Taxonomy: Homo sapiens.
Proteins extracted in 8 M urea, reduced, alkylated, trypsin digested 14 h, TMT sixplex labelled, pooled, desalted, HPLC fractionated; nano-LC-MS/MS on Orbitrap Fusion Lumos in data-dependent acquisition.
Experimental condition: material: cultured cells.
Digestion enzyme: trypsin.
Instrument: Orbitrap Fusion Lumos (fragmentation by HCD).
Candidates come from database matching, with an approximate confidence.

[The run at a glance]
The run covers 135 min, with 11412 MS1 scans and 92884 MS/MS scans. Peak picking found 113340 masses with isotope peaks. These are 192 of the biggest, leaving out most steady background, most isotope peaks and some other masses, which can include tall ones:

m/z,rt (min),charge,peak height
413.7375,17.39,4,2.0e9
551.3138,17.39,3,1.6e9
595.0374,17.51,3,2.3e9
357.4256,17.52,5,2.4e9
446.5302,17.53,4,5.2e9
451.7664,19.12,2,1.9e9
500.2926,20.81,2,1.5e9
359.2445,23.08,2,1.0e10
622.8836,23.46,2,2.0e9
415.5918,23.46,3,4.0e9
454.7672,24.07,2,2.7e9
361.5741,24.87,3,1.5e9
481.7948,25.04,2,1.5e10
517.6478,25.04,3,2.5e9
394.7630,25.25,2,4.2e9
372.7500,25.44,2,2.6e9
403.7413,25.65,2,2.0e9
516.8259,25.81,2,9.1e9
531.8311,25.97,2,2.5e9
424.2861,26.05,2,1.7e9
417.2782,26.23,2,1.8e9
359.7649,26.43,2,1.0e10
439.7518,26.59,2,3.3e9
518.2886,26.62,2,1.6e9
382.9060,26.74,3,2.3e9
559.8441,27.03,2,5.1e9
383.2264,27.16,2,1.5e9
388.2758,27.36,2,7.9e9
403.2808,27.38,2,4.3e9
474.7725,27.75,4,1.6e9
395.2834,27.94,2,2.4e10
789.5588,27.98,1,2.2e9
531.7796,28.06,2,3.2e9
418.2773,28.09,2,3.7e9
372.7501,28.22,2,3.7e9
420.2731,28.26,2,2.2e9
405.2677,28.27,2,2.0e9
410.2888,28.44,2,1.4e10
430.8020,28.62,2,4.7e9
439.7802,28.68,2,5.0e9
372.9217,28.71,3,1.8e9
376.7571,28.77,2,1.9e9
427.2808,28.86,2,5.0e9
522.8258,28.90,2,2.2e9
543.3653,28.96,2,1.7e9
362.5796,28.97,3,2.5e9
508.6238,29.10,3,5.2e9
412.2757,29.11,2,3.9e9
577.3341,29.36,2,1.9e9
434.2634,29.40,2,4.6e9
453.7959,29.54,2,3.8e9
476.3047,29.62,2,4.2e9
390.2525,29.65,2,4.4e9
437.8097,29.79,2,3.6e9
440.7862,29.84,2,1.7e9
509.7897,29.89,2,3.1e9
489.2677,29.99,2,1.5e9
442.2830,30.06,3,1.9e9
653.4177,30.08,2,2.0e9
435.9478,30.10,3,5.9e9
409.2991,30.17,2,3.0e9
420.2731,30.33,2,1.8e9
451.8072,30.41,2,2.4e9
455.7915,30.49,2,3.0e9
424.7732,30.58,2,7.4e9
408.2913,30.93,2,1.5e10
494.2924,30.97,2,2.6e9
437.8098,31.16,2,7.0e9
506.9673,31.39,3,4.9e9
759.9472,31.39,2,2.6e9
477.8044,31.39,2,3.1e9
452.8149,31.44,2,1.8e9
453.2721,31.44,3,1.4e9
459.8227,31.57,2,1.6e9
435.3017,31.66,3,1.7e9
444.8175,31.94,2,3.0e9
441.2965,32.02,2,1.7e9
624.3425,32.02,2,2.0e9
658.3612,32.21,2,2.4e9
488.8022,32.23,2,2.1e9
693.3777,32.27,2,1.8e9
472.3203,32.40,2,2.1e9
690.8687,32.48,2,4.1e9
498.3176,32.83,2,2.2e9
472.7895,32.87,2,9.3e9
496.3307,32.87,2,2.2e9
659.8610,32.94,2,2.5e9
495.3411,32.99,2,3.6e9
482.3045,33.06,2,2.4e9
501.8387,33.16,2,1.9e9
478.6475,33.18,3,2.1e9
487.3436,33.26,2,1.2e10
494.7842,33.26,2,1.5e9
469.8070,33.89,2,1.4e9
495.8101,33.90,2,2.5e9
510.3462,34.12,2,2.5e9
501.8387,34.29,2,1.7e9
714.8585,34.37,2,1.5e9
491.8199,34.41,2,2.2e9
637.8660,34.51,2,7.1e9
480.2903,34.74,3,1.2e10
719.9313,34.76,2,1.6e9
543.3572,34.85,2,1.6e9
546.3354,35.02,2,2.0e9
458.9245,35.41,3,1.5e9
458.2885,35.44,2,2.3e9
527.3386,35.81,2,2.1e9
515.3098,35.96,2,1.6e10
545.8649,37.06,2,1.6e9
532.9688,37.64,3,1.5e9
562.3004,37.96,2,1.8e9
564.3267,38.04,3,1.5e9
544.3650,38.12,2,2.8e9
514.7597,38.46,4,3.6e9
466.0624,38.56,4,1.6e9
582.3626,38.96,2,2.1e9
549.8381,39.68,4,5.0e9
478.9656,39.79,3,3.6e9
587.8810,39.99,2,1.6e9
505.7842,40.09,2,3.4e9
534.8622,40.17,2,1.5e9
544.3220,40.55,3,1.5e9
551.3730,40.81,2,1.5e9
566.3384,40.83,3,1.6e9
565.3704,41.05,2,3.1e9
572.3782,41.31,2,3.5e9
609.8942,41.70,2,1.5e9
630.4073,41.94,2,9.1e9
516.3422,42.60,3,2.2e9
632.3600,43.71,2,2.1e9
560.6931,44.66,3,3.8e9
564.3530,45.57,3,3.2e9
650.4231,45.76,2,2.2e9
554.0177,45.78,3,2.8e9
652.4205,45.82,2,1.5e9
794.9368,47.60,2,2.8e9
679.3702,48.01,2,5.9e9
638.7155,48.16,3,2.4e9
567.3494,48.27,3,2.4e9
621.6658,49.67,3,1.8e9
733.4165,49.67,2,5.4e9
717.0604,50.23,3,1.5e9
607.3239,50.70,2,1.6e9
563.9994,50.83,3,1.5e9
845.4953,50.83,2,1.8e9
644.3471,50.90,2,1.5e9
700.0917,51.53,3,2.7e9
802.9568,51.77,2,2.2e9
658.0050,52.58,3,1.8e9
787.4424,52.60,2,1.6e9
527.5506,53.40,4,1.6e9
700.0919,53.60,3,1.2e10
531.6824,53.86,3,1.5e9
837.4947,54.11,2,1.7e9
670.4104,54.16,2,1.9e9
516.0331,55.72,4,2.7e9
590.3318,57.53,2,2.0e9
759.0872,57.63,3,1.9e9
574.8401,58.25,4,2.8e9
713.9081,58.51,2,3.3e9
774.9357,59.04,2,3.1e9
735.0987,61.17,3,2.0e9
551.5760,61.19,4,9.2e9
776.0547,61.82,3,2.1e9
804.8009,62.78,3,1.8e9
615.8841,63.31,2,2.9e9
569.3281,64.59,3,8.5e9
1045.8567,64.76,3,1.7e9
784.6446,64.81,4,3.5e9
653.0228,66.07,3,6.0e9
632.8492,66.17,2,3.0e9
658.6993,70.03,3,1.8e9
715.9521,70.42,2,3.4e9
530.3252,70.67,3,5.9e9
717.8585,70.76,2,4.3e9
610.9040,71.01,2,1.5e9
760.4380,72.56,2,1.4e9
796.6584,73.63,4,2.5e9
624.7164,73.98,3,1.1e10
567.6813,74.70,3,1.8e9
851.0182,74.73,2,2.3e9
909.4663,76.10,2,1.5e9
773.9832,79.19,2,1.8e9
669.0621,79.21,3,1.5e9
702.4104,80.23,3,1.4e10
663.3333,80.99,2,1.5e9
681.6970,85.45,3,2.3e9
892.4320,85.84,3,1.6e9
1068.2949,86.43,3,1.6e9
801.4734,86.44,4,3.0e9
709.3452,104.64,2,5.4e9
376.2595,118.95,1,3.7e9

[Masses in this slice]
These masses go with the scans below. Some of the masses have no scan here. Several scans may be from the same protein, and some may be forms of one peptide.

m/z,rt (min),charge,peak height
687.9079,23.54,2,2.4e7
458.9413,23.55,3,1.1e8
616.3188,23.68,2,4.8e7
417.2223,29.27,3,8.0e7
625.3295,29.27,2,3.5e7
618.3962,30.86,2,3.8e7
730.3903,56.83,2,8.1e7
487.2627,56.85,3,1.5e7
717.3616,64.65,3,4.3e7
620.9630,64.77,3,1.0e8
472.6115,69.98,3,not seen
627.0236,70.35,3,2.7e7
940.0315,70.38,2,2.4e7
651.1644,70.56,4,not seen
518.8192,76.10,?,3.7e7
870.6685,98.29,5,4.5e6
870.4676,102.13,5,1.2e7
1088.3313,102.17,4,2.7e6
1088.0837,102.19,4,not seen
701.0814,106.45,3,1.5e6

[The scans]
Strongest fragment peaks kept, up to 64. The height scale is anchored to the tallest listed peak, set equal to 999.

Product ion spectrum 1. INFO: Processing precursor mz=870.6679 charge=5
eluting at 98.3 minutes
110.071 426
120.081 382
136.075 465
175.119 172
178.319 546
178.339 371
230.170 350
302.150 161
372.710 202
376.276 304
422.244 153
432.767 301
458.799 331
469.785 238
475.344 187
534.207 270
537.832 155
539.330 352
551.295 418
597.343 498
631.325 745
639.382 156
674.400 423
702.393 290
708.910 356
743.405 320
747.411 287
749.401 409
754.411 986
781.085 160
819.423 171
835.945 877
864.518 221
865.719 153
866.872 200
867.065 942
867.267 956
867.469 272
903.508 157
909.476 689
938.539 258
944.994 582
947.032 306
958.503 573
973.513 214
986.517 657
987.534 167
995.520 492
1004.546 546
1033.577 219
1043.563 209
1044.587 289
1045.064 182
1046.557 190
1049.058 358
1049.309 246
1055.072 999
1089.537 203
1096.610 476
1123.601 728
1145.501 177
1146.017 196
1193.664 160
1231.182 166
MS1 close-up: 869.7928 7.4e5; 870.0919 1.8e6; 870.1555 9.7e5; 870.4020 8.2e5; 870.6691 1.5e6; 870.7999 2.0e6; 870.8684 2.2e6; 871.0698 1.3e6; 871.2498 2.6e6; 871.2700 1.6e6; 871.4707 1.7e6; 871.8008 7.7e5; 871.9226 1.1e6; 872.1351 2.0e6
Fragment ions: 110.071 [imm. H] | 120.081 [imm. F] | 136.075 [imm. Y] | 175.119 [y1] | 230.170 [intact tag] | 432.767 [y5++] | 458.799 [b4++] | 537.832 [b6++] | 597.343 [y8++] | 674.400 [b9++] | 749.401 [y18+++] | 754.411 [b10++] | 781.085 [b17+++] | 819.423 [b18+++] | 835.945 [b11++] | 864.518 [y5] | 866.872 [prec-H2O^5] | 867.065 [prec-NH3^5] | 867.267 [prec-NH3^5 13C] | 867.469 [prec-NH3^5 13C2] | 903.508 [y14++] | 909.476 [b12++] | 944.994 [b13++] | 947.032 [y15++] | 986.517 [b14-H2O++] | 995.520 [b14++] | 1004.546 [y16++] | 1043.563 [b15-NH3++] | 1046.557 [y17-NH3++] | 1055.072 [y17++] | 1123.601 [y18++]
Sequence: (tmt)-TLK(tmt)N(deam)GTTTAC(cam)YFATIHTDSSLLLADITDK(tmt)FGQR picked at isotope +1
Probability: 90%
Close rivals: nothing close

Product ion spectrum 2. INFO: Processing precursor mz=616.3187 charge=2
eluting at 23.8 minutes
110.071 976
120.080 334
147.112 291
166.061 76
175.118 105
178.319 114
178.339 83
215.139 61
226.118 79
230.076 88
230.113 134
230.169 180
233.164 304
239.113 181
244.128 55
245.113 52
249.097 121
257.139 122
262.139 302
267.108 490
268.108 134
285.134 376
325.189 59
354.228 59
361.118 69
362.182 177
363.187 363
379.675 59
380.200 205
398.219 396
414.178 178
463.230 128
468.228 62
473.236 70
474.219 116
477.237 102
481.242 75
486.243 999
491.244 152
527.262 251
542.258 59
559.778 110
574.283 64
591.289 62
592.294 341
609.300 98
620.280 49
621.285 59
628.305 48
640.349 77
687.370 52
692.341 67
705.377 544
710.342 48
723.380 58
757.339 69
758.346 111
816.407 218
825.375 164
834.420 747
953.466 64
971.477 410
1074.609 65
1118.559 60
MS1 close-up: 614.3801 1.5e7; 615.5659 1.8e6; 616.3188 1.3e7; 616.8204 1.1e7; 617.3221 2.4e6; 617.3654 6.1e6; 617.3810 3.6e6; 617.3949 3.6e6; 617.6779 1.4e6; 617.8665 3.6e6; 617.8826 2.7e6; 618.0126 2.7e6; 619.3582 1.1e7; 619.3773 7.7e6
Fragment ions: 175.118 [y1] | 380.200 [b4-H2O] | 398.219 [b4] | 473.236 [y3-H2O] | 474.219 [y3-NH3] | 491.244 [y3] | 574.283 [y4-H2O] | 592.294 [y4] | 640.349 [b6] | 723.380 [b7-H2O] | 816.407 [y6-H2O] | 834.420 [y6]
Sequence: RPGSLETC(cam)RR
Probability: 35%
Close rivals: none of these [65%]

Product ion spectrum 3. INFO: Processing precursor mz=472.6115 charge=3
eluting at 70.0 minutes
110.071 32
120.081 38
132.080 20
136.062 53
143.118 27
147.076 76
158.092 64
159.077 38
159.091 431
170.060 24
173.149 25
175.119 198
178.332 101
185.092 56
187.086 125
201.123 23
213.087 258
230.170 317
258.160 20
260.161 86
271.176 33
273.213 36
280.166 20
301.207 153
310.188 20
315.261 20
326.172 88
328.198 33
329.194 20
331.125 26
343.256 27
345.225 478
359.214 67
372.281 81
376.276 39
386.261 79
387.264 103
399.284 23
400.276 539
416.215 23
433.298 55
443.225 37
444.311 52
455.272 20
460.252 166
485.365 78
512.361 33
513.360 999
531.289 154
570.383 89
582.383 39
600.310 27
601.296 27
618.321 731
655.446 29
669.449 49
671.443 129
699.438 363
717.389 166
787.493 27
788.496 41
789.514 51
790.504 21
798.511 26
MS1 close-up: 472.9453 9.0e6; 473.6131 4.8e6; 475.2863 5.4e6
Fragment ions: 158.092 [y1-NH3] | 159.077 [internal SA] | 159.091 [imm. W] | 175.119 [y1] | 230.170 [intact tag] | 271.176 [y2-NH3] | 273.213 [a1] | 301.207 [b1] | 328.198 [y3-NH3] | 331.125 [internal SADG] | 345.225 [y3] | 372.281 [a2] | 400.276 [b2] | 443.225 [y4-NH3] | 460.252 [y4] | 485.365 [a3] | 513.360 [b3] | 531.289 [y5] | 600.310 [y6-H2O] | 601.296 [y6-NH3] | 618.321 [y6] | 671.443 [a4] | 699.438 [b4] | 717.389 [y7] | 798.511 [b5]
Sequence: (tmt)-AVLWVSADGLR
Probability: 99%
Close rivals: nothing close

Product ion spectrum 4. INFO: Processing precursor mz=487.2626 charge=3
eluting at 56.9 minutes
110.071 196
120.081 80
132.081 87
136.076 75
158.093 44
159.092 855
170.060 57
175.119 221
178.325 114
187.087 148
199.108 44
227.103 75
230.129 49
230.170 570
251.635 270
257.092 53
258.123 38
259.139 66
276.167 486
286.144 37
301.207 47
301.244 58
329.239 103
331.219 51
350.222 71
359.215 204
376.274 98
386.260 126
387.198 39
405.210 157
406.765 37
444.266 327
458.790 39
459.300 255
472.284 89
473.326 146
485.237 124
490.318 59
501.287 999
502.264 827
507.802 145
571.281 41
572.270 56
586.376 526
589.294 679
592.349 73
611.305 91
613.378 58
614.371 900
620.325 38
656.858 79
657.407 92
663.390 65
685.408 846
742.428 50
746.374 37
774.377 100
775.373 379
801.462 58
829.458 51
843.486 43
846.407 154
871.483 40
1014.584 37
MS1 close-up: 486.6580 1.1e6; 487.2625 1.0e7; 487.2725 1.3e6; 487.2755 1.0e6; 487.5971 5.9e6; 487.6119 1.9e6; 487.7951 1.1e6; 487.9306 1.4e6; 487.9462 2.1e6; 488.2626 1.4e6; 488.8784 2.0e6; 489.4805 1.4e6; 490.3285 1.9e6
Fragment ions: 158.093 [y1-NH3] | 159.092 [imm. W] | 175.119 [y1] | 199.108 [internal PE-CO] | 227.103 [internal PE] | 230.129 [internal AW-CO] | 230.170 [intact tag] | 251.635 [y4++] | 258.123 [internal AW] | 259.139 [y2-NH3] | 276.167 [y2] | 286.144 [y5-H2O++] | 301.244 [a1] | 329.239 [b1] | 387.198 [y3-H2O] | 405.210 [y3] | 444.266 [b2] | 485.237 [y4-NH3] | 501.287 [b3] | 502.264 [y4] | 571.281 [y5-H2O] | 572.270 [y5-NH3] | 586.376 [a4] | 589.294 [y5] | 614.371 [b4] | 685.408 [b5] | 775.373 [y6] | 846.407 [y7] | 871.483 [b6]
Sequence: (tmt)-VDGIAWSPETR
Probability: 99%
Close rivals: nothing close

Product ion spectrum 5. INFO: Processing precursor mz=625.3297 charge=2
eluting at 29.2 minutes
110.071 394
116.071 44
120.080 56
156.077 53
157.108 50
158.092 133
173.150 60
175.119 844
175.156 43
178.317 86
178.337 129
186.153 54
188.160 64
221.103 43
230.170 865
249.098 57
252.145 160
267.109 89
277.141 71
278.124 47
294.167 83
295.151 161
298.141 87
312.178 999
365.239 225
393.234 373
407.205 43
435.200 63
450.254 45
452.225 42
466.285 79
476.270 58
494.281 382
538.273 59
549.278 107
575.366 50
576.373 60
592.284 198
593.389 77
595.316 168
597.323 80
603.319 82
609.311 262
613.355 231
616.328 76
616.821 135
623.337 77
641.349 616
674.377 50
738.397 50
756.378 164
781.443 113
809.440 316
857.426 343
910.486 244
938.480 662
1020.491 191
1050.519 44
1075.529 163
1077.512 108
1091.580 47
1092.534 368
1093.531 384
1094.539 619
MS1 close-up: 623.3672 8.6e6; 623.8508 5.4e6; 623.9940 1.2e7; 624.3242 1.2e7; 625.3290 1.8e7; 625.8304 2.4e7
Fragment ions: 110.071 [imm. H] | 120.080 [imm. F] | 157.108 [y1-H2O] | 158.092 [y1-NH3] | 175.119 [y1] | 230.170 [intact tag] | 249.098 [internal EH-H2O] | 267.109 [internal EH] | 294.167 [y2-H2O] | 295.151 [y2-NH3] | 298.141 [internal PAE] | 312.178 [y2] | 365.239 [a1] | 393.234 [b1] | 435.200 [internal PAEH] | 466.285 [a2] | 476.270 [b2-H2O] | 494.281 [b2] | 538.273 [b7++] | 592.284 [y5-NH3] | 609.311 [y5] | 613.355 [a3] | 616.328 [prec-H2O++] | 616.821 [prec-NH3++] | 623.337 [b3-H2O] | 641.349 [b3] | 738.397 [b4] | 756.378 [y6] | 781.443 [a5] | 809.440 [b5] | 857.426 [y7] | 910.486 [a6] | 938.480 [b6]
Sequence: (tmt)-YTFPAEHR
Probability: 99%
Close rivals: nothing close

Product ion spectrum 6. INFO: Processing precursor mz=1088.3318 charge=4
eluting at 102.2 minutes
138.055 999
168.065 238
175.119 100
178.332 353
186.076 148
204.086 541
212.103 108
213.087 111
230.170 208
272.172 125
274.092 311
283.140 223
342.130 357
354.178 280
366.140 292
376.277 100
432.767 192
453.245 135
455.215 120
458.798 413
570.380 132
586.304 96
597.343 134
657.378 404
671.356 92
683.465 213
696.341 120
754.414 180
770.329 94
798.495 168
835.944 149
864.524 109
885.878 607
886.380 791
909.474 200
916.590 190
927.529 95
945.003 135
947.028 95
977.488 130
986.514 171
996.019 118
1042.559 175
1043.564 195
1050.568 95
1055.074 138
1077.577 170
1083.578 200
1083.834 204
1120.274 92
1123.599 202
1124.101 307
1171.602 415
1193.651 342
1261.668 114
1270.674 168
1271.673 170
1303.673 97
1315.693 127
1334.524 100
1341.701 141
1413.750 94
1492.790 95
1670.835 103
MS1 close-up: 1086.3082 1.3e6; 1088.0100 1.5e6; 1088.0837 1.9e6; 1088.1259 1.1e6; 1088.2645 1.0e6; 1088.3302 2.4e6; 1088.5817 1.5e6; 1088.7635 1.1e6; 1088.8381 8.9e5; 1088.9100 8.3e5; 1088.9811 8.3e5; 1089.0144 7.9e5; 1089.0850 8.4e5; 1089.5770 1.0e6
Fragment ions: 175.119 [y1] | 230.170 [intact tag] | 432.767 [y5++] | 453.245 [internal TIHT] | 458.798 [b4++] | 597.343 [y8++] | 754.414 [b10++] | 835.944 [b11++] | 864.524 [y5] | 909.474 [b12++] | 916.590 [b4] | 945.003 [b13++] | 947.028 [y15++] | 986.514 [b14-H2O++] | 1043.564 [b15-NH3++] | 1055.074 [y17++] | 1083.578 [prec-NH3++++] | 1083.834 [prec-NH3++++ 13C] | 1123.599 [y18++] | 1124.101 [y18++ 13C]
Sequence: (tmt)-TLK(tmt)N(deam)GTTTAC(cam)YFATIHTDSSLLLADITDK(tmt)FGQR picked at isotope +2
Probability: 90%
Close rivals: nothing close

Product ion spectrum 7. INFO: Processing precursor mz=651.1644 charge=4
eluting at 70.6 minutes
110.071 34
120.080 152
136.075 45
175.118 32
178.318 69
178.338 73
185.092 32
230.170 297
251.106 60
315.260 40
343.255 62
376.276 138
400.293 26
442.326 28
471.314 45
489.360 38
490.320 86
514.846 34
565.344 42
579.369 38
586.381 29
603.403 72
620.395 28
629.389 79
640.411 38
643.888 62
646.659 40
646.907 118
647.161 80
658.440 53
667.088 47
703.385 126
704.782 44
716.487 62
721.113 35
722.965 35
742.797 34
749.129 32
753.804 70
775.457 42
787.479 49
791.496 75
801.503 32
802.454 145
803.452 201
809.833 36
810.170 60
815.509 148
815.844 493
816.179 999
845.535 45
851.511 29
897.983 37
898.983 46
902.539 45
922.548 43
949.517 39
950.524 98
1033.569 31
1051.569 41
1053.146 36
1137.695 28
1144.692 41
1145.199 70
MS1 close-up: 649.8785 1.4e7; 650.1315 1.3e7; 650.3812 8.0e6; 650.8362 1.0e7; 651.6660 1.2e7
Fragment ions: 230.170 [intact tag] | 315.260 [a1] | 343.255 [b1] | 376.276 [y1] | 400.293 [b3++] | 442.326 [b2] | 490.320 [y2] | 514.846 [b5++] | 579.369 [b6++] | 586.381 [b9+++] | 603.403 [y3] | 629.389 [b10+++] | 643.888 [b7++] | 646.659 [prec-H2O++++] | 646.907 [prec-NH3++++] | 647.161 [prec-NH3++++ 13C] | 658.440 [y7++] | 667.088 [b11+++] | 704.782 [b12+++] | 716.487 [y4] | 722.965 [y8++] | 742.797 [b13+++] | 753.804 [y13+++] | 787.479 [y9++] | 845.535 [y5] | 851.511 [y10++]
Sequence: (tmt)-IVK(tmt)TQEELK(tmt)ELLNK(tmt)
Probability: 99%
Close rivals: nothing close

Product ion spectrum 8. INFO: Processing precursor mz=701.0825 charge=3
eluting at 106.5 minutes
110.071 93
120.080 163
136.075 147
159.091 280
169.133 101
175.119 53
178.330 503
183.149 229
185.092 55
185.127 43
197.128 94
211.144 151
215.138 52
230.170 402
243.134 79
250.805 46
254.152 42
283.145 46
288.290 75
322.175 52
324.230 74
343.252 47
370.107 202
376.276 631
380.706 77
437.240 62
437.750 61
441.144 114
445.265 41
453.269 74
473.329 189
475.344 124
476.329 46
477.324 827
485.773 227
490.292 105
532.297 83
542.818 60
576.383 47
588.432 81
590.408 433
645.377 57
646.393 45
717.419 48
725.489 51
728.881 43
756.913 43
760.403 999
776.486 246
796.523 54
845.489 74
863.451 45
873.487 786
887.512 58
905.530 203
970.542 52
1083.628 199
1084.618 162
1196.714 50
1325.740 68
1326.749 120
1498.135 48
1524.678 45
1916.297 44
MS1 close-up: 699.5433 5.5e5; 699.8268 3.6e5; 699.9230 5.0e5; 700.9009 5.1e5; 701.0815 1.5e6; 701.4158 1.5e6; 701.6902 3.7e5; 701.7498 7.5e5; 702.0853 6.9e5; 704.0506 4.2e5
Fragment ions: 159.091 [imm. W] | 183.149 [internal LP-CO] | 197.128 [internal LT-H2O] | 211.144 [internal LP] | 215.138 [internal LT] | 230.170 [intact tag] | 243.134 [internal LE] | 324.230 [internal LPL] | 376.276 [y1] | 445.265 [b3] | 453.269 [y5++] | 477.324 [y2] | 532.297 [b4] | 590.408 [y3] | 645.377 [b5] | 760.403 [b6] | 776.486 [y4] | 845.489 [a7] | 873.487 [b7] | 887.512 [y5-H2O] | 905.530 [y5] | 970.542 [b8] | 1083.628 [b9] | 1196.714 [b10] | 1325.740 [b11]
Sequence: (tmt)-AGSSIDLPLLEWLTK(tmt)
Probability: 99%
Close rivals: nothing close

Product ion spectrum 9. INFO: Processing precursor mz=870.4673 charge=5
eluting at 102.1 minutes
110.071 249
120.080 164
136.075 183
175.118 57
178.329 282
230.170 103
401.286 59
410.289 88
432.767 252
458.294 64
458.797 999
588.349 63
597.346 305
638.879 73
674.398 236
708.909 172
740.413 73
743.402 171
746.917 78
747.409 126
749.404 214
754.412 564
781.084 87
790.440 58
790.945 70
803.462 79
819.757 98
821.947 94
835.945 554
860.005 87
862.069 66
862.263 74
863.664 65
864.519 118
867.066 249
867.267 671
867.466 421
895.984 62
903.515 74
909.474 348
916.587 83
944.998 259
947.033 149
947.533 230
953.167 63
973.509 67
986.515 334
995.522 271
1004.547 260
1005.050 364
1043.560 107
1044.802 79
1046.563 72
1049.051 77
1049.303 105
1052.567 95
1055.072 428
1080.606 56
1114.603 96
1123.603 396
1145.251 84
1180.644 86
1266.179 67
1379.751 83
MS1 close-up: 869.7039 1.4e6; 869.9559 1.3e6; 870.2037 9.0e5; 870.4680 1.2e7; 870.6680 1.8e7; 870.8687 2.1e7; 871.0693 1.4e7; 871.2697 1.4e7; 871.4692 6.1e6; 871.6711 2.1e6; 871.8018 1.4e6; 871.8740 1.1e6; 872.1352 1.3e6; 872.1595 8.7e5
Fragment ions: 110.071 [imm. H] | 120.080 [imm. F] | 136.075 [imm. Y] | 175.118 [y1] | 230.170 [intact tag] | 401.286 [b3++] | 432.767 [y5++] | 458.797 [b4++] | 588.349 [b7++] | 597.346 [y8++] | 638.879 [b8++] | 674.398 [b9++] | 746.917 [y11++] | 749.404 [y18+++] | 754.412 [b10++] | 781.084 [b17+++] | 803.462 [y12++] | 835.945 [b11++] | 860.005 [y13++] | 864.519 [y5] | 867.066 [prec-NH3^5] | 867.267 [prec-NH3^5 13C] | 867.466 [prec-NH3^5 13C2] | 903.515 [y14++] | 909.474 [b12++] | 916.587 [b4] | 944.998 [b13++] | 947.033 [y15++] | 947.533 [y15++ 13C] | 986.515 [b14-H2O++] | 995.522 [b14++] | 1004.547 [y16++] | 1005.050 [y16++ 13C] | 1043.560 [b15-NH3++] | 1046.563 [y17-NH3++] | 1055.072 [y17++] | 1080.606 [y7] | 1114.603 [y18-H2O++] | 1123.603 [y18++] | 1266.179 [y21++] | 1379.751 [y10]
Sequence: (tmt)-TLK(tmt)N(deam)GTTTAC(cam)YFATIHTDSSLLLADITDK(tmt)FGQR
Probability: 99%
Close rivals: nothing close

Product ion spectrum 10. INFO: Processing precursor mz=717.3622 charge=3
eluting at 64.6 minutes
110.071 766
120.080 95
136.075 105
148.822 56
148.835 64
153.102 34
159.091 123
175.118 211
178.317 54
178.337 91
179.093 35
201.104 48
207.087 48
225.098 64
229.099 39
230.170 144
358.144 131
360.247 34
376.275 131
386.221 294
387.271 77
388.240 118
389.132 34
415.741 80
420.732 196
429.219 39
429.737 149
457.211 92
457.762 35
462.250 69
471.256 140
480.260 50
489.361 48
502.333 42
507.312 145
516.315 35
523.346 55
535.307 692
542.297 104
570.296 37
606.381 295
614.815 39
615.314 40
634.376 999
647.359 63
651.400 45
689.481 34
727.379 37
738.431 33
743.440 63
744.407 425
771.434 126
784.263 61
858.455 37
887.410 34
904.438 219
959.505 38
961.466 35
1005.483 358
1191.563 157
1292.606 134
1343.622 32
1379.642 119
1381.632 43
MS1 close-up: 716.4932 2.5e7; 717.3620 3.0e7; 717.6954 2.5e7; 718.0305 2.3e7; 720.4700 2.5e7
Fragment ions: 110.071 [imm. H] | 120.080 [imm. F] | 159.091 [imm. W] | 175.118 [y1] | 201.104 [internal PM-CO] | 207.087 [internal HS-H2O] | 225.098 [internal HS] | 229.099 [internal PM] | 230.170 [intact tag] | 358.144 [internal PME] | 360.247 [a2] | 386.221 [b5++] | 387.271 [y3] | 388.240 [b2] | 389.132 [internal C(cam)PM] | 420.732 [b6-H2O++] | 429.737 [b6++] | 457.211 [internal PMEV] | 471.256 [b7-H2O++] | 480.260 [b7++] | 507.312 [a3] | 516.315 [y4] | 535.307 [b3] | 570.296 [internal PMEVL] | 606.381 [a4] | 614.815 [b9-H2O++] | 615.314 [b9-H2O++ 13C] | 634.376 [b4] | 647.359 [y5] | 727.379 [y6-NH3] | 743.440 [a5] | 744.407 [y6] | 771.434 [b5] | 887.410 [y7-NH3] | 904.438 [y7] | 959.505 [b7] | 1005.483 [y8] | 1191.563 [y9] | 1292.606 [y10] | 1379.642 [y11]
Sequence: (tmt)-GTFVHSTWTC(cam)PMEVLR
Probability: 99%
Close rivals: nothing close

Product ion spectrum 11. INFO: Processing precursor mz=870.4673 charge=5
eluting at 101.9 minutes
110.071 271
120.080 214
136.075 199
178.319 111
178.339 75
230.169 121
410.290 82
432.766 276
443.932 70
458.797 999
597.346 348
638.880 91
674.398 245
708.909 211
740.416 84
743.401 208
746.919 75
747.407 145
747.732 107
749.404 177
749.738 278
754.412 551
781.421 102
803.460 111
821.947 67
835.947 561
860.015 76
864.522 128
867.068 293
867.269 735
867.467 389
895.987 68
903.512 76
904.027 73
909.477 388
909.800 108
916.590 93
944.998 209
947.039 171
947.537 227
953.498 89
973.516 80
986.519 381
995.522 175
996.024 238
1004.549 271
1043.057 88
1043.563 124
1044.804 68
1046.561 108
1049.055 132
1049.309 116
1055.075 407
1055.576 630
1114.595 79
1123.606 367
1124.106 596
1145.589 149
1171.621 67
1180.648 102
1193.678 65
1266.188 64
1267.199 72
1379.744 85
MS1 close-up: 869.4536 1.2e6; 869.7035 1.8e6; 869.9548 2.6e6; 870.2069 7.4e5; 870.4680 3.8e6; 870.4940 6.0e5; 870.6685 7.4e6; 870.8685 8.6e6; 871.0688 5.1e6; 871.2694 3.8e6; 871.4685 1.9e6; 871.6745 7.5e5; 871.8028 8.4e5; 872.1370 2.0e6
Same precursor as scan 9 and at about the same time. Recurring here: that scan's y12++, y14++, y15++, y16++, y17++, y18++, y18+++ and y21++.
Fragment ions: 110.071 [imm. H] | 120.080 [imm. F] | 136.075 [imm. Y] | 230.169 [intact tag] | 432.766 [y5++] | 458.797 [b4++] | 597.346 [y8++] | 638.880 [b8++] | 674.398 [b9++] | 746.919 [y11++] | 747.407 [b16+++] | 749.404 [y18+++] | 749.738 [y18+++ 13C] | 754.412 [b10++] | 803.460 [y12++] | 835.947 [b11++] | 864.522 [y5] | 867.068 [prec-NH3^5] | 867.269 [prec-NH3^5 13C] | 867.467 [prec-NH3^5 13C2] | 903.512 [y14++] | 909.477 [b12++] | 916.590 [b4] | 944.998 [b13++] | 947.039 [y15++] | 947.537 [y15++ 13C] | 986.519 [b14-H2O++] | 995.522 [b14++] | 996.024 [y16-NH3++] | 1004.549 [y16++] | 1043.057 [b15-H2O++] | 1043.563 [b15-NH3++] | 1046.561 [y17-NH3++] | 1055.075 [y17++] | 1055.576 [y17++ 13C] | 1114.595 [y18-H2O++] | 1123.606 [y18++] | 1124.106 [y18++ 13C] | 1171.621 [y19-NH3++] | 1193.678 [y8] | 1266.188 [y21++] | 1379.744 [y10]
Sequence: (tmt)-TLK(tmt)N(deam)GTTTAC(cam)YFATIHTDSSLLLADITDK(tmt)FGQR
Probability: 98%
Close rivals: nothing close

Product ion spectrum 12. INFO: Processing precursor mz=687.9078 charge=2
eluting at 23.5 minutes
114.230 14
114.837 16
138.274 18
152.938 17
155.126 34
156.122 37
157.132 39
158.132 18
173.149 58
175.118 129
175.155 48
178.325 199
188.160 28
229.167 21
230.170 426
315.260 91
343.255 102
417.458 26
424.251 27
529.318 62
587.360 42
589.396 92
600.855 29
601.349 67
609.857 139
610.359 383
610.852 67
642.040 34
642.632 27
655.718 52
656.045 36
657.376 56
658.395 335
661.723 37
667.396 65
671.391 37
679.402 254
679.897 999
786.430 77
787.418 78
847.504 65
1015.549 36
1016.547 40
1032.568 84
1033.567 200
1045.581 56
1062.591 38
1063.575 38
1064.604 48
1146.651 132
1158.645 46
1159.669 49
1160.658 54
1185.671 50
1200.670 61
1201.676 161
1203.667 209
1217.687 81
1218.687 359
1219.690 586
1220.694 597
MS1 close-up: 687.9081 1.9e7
Fragment ions: 175.118 [y1] | 230.170 [intact tag] | 315.260 [a1] | 343.255 [b1] | 529.318 [b3] | 589.396 [y3] | 600.855 [b7++] | 657.376 [b4] | 679.402 [prec-NH3++] | 786.430 [b5] | 1015.549 [y7-NH3] | 1016.547 [y7-NH3 13C] | 1032.568 [y7]
Sequence: (tmt)-LGEQEGK(tmt)R
Probability: 90%
Close rivals: nothing close

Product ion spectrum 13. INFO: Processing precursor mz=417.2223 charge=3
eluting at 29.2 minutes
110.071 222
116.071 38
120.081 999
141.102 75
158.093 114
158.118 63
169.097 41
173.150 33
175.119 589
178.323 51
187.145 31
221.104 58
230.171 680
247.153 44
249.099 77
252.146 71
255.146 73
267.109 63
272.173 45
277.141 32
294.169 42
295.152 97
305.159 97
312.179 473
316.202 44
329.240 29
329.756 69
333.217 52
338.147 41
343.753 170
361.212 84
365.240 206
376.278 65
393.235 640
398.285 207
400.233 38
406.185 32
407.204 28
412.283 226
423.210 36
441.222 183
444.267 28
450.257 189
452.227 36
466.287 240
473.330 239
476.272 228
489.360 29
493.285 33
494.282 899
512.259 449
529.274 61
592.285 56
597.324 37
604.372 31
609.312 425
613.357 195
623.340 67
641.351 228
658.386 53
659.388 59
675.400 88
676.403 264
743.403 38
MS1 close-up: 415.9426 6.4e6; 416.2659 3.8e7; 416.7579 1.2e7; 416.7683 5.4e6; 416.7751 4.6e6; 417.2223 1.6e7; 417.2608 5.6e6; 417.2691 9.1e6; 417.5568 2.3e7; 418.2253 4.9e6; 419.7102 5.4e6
The same neutral mass as scan 5, in a different charge state and at about the same time. Recurring here: scan 5's b1, b2, b3, y1, y2 and y5.
Fragment ions: 110.071 [imm. H] | 120.081 [imm. F] | 141.102 [internal PA-CO] | 158.093 [y1-NH3] | 169.097 [internal PA] | 175.119 [y1] | 230.171 [intact tag] | 249.099 [internal EH-H2O] | 267.109 [internal EH] | 294.169 [y2-H2O] | 295.152 [y2-NH3] | 305.159 [y5++] | 312.179 [y2] | 338.147 [internal AEH] | 365.240 [a1] | 393.235 [b1] | 423.210 [y3-H2O] | 441.222 [y3] | 466.287 [a2] | 476.272 [b2-H2O] | 494.282 [b2] | 512.259 [y4] | 529.274 [b7-H2O++] | 592.285 [y5-NH3] | 609.312 [y5] | 613.357 [a3] | 623.340 [b3-H2O] | 641.351 [b3]
Sequence: (tmt)-YTFPAEHR
Probability: 99%
Close rivals: nothing close

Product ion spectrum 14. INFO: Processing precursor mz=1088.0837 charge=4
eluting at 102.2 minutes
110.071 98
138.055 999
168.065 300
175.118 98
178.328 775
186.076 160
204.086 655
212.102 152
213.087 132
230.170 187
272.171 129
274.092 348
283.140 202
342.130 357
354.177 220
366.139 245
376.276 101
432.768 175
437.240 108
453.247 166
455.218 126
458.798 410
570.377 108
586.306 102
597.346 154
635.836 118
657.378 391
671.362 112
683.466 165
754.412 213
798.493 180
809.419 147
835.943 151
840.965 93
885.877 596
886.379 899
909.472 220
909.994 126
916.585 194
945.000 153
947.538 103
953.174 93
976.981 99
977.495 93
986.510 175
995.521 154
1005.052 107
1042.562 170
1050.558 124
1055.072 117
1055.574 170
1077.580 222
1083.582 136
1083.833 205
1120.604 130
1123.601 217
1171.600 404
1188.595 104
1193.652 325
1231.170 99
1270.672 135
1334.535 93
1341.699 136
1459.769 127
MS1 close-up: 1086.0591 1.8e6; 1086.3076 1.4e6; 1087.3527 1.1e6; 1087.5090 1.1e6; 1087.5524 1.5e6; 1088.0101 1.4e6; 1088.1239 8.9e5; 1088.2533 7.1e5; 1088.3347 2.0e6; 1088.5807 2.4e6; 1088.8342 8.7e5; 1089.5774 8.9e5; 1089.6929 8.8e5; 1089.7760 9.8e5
Fragment ions: 110.071 [imm. H] | 175.118 [y1] | 230.170 [intact tag] | 432.768 [y5++] | 458.798 [b4++] | 597.346 [y8++] | 754.412 [b10++] | 835.943 [b11++] | 909.472 [b12++] | 916.585 [b4] | 945.000 [b13++] | 986.510 [b14-H2O++] | 995.521 [b14++] | 1055.072 [y17++] | 1055.574 [y17++ 13C] | 1083.582 [prec-NH3++++] | 1083.833 [prec-NH3++++ 13C] | 1123.601 [y18++]
Sequence: (tmt)-TLK(tmt)N(deam)GTTTAC(cam)YFATIHTDSSLLLADITDK(tmt)FGQR picked at isotope +1
Probability: 80%
Close rivals: none of these [20%]

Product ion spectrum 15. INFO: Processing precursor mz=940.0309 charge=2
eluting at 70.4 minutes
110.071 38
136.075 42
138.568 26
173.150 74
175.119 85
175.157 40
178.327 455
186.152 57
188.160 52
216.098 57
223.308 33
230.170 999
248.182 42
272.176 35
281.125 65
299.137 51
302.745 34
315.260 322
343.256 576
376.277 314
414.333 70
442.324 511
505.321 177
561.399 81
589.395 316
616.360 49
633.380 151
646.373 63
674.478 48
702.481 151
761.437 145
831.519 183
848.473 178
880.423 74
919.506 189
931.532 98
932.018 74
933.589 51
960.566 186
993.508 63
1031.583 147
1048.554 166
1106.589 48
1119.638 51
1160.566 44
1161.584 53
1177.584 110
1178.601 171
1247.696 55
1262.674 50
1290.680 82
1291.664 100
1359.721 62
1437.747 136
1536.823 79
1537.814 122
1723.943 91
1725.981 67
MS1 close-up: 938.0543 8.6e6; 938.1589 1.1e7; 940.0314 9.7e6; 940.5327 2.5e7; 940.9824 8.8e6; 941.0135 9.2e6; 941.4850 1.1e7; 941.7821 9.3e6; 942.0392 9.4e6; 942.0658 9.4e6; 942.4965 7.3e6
Fragment ions: 216.098 [internal SQ] | 230.170 [intact tag] | 315.260 [a1] | 343.256 [b1] | 376.277 [y1] | 414.333 [a2] | 442.324 [b2] | 505.321 [y2] | 561.399 [a3] | 589.395 [b3] | 616.360 [y3-NH3] | 633.380 [y3] | 702.481 [b4] | 761.437 [y4] | 831.519 [b5] | 848.473 [y5] | 919.506 [y6] | 931.532 [prec-NH3++] | 960.566 [b6] | 1048.554 [y7] | 1160.566 [y8-NH3] | 1177.584 [y8] | 1290.680 [y9] | 1437.747 [y10] | 1536.823 [y11] | 1537.814 [y11 13C]
Sequence: (tmt)-IVFLEEASQQEK(tmt)
Probability: 99%
Close rivals: nothing close

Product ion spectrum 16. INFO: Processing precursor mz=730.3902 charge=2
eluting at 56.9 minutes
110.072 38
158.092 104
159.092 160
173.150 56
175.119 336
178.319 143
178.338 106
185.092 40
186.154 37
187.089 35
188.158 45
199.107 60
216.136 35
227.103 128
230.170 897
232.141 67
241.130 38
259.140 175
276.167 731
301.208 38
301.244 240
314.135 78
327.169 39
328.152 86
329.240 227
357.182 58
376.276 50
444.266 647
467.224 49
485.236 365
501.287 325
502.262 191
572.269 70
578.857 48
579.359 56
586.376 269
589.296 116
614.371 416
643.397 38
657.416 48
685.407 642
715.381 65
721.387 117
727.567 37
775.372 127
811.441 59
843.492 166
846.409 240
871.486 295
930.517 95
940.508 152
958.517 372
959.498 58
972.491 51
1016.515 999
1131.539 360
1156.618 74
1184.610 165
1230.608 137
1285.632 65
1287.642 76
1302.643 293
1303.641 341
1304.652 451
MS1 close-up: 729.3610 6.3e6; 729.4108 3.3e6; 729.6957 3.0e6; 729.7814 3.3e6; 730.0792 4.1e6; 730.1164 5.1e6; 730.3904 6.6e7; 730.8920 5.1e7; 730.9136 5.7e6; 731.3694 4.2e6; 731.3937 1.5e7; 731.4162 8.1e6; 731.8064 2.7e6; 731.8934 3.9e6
Same neutral mass as scan 4, at another charge and at about the same time. The peaks in common include scan 4's b5, b6, y1, y2, y4, y5, y6 and y7.
Fragment ions: 158.092 [y1-NH3] | 159.092 [imm. W] | 175.119 [y1] | 185.092 [internal SP] | 199.107 [internal PE-CO] | 227.103 [internal PE] | 230.170 [intact tag] | 259.140 [y2-NH3] | 276.167 [y2] | 301.244 [a1] | 314.135 [internal SPE] | 328.152 [internal PET] | 329.240 [b1] | 444.266 [b2] | 485.236 [y4-NH3] | 501.287 [b3] | 502.262 [y4] | 572.269 [y5-NH3] | 586.376 [a4] | 589.296 [y5] | 614.371 [b4] | 657.416 [a5] | 685.407 [b5] | 721.387 [prec-H2O++] | 775.372 [y6] | 843.492 [a6] | 846.409 [y7] | 871.486 [b6] | 940.508 [b7-H2O] | 958.517 [b7] | 959.498 [y8] | 1016.515 [y9] | 1131.539 [y10] | 1156.618 [a9] | 1184.610 [b9]
Sequence: (tmt)-VDGIAWSPETR
Probability: 99%
Close rivals: nothing close

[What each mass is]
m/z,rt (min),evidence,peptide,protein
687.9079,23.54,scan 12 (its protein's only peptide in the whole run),(tmt)-LGEQEGK(tmt)R,KPNA6 (rests on one peptide)
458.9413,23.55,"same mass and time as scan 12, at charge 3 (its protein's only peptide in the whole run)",(tmt)-LGEQEGK(tmt)R,KPNA6 (rests on one peptide)
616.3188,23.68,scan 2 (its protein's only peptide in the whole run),RPGSLETC(cam)RR (only a guess),"CWF19L2, if the peptide is right (rests on one peptide)"
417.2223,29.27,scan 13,(tmt)-YTFPAEHR,GDA
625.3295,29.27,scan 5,(tmt)-YTFPAEHR,GDA
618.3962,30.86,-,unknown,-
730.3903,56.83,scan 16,(tmt)-VDGIAWSPETR,NUP37
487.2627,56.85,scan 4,(tmt)-VDGIAWSPETR,NUP37
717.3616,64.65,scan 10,(tmt)-GTFVHSTWTC(cam)PMEVLR,GDA
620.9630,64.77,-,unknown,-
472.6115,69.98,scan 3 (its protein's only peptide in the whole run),(tmt)-AVLWVSADGLR,NUMB (rests on one peptide)
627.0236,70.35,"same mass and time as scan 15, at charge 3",(tmt)-IVFLEEASQQEK(tmt),GDA
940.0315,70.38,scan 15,(tmt)-IVFLEEASQQEK(tmt),GDA
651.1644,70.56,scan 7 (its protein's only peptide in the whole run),(tmt)-IVK(tmt)TQEELK(tmt)ELLNK(tmt),KDM1A (rests on one peptide)
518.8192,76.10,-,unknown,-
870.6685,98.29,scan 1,(tmt)-TLK(tmt)N(deam)GTTTAC(cam)YFATIHTDSSLLLADITDK(tmt)FGQR picked at isotope +1,GDA
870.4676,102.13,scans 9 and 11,(tmt)-TLK(tmt)N(deam)GTTTAC(cam)YFATIHTDSSLLLADITDK(tmt)FGQR,GDA
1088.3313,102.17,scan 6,(tmt)-TLK(tmt)N(deam)GTTTAC(cam)YFATIHTDSSLLLADITDK(tmt)FGQR picked at isotope +2,GDA
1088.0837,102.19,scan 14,(tmt)-TLK(tmt)N(deam)GTTTAC(cam)YFATIHTDSSLLLADITDK(tmt)FGQR picked at isotope +1 (uncertain),"GDA, if the peptide is right"
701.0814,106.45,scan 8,(tmt)-AGSSIDLPLLEWLTK(tmt),GDA

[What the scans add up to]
- Scans 1, 5, 6, 8, 9, 10, 11, 13 and 15: 5 peptides of Guanine deaminase (GDA, Q9Y2T3). These scans cover residues 15-30, 42-53, 91-113 and 131-163 of its 454 residues. Scan 14 may belong here too.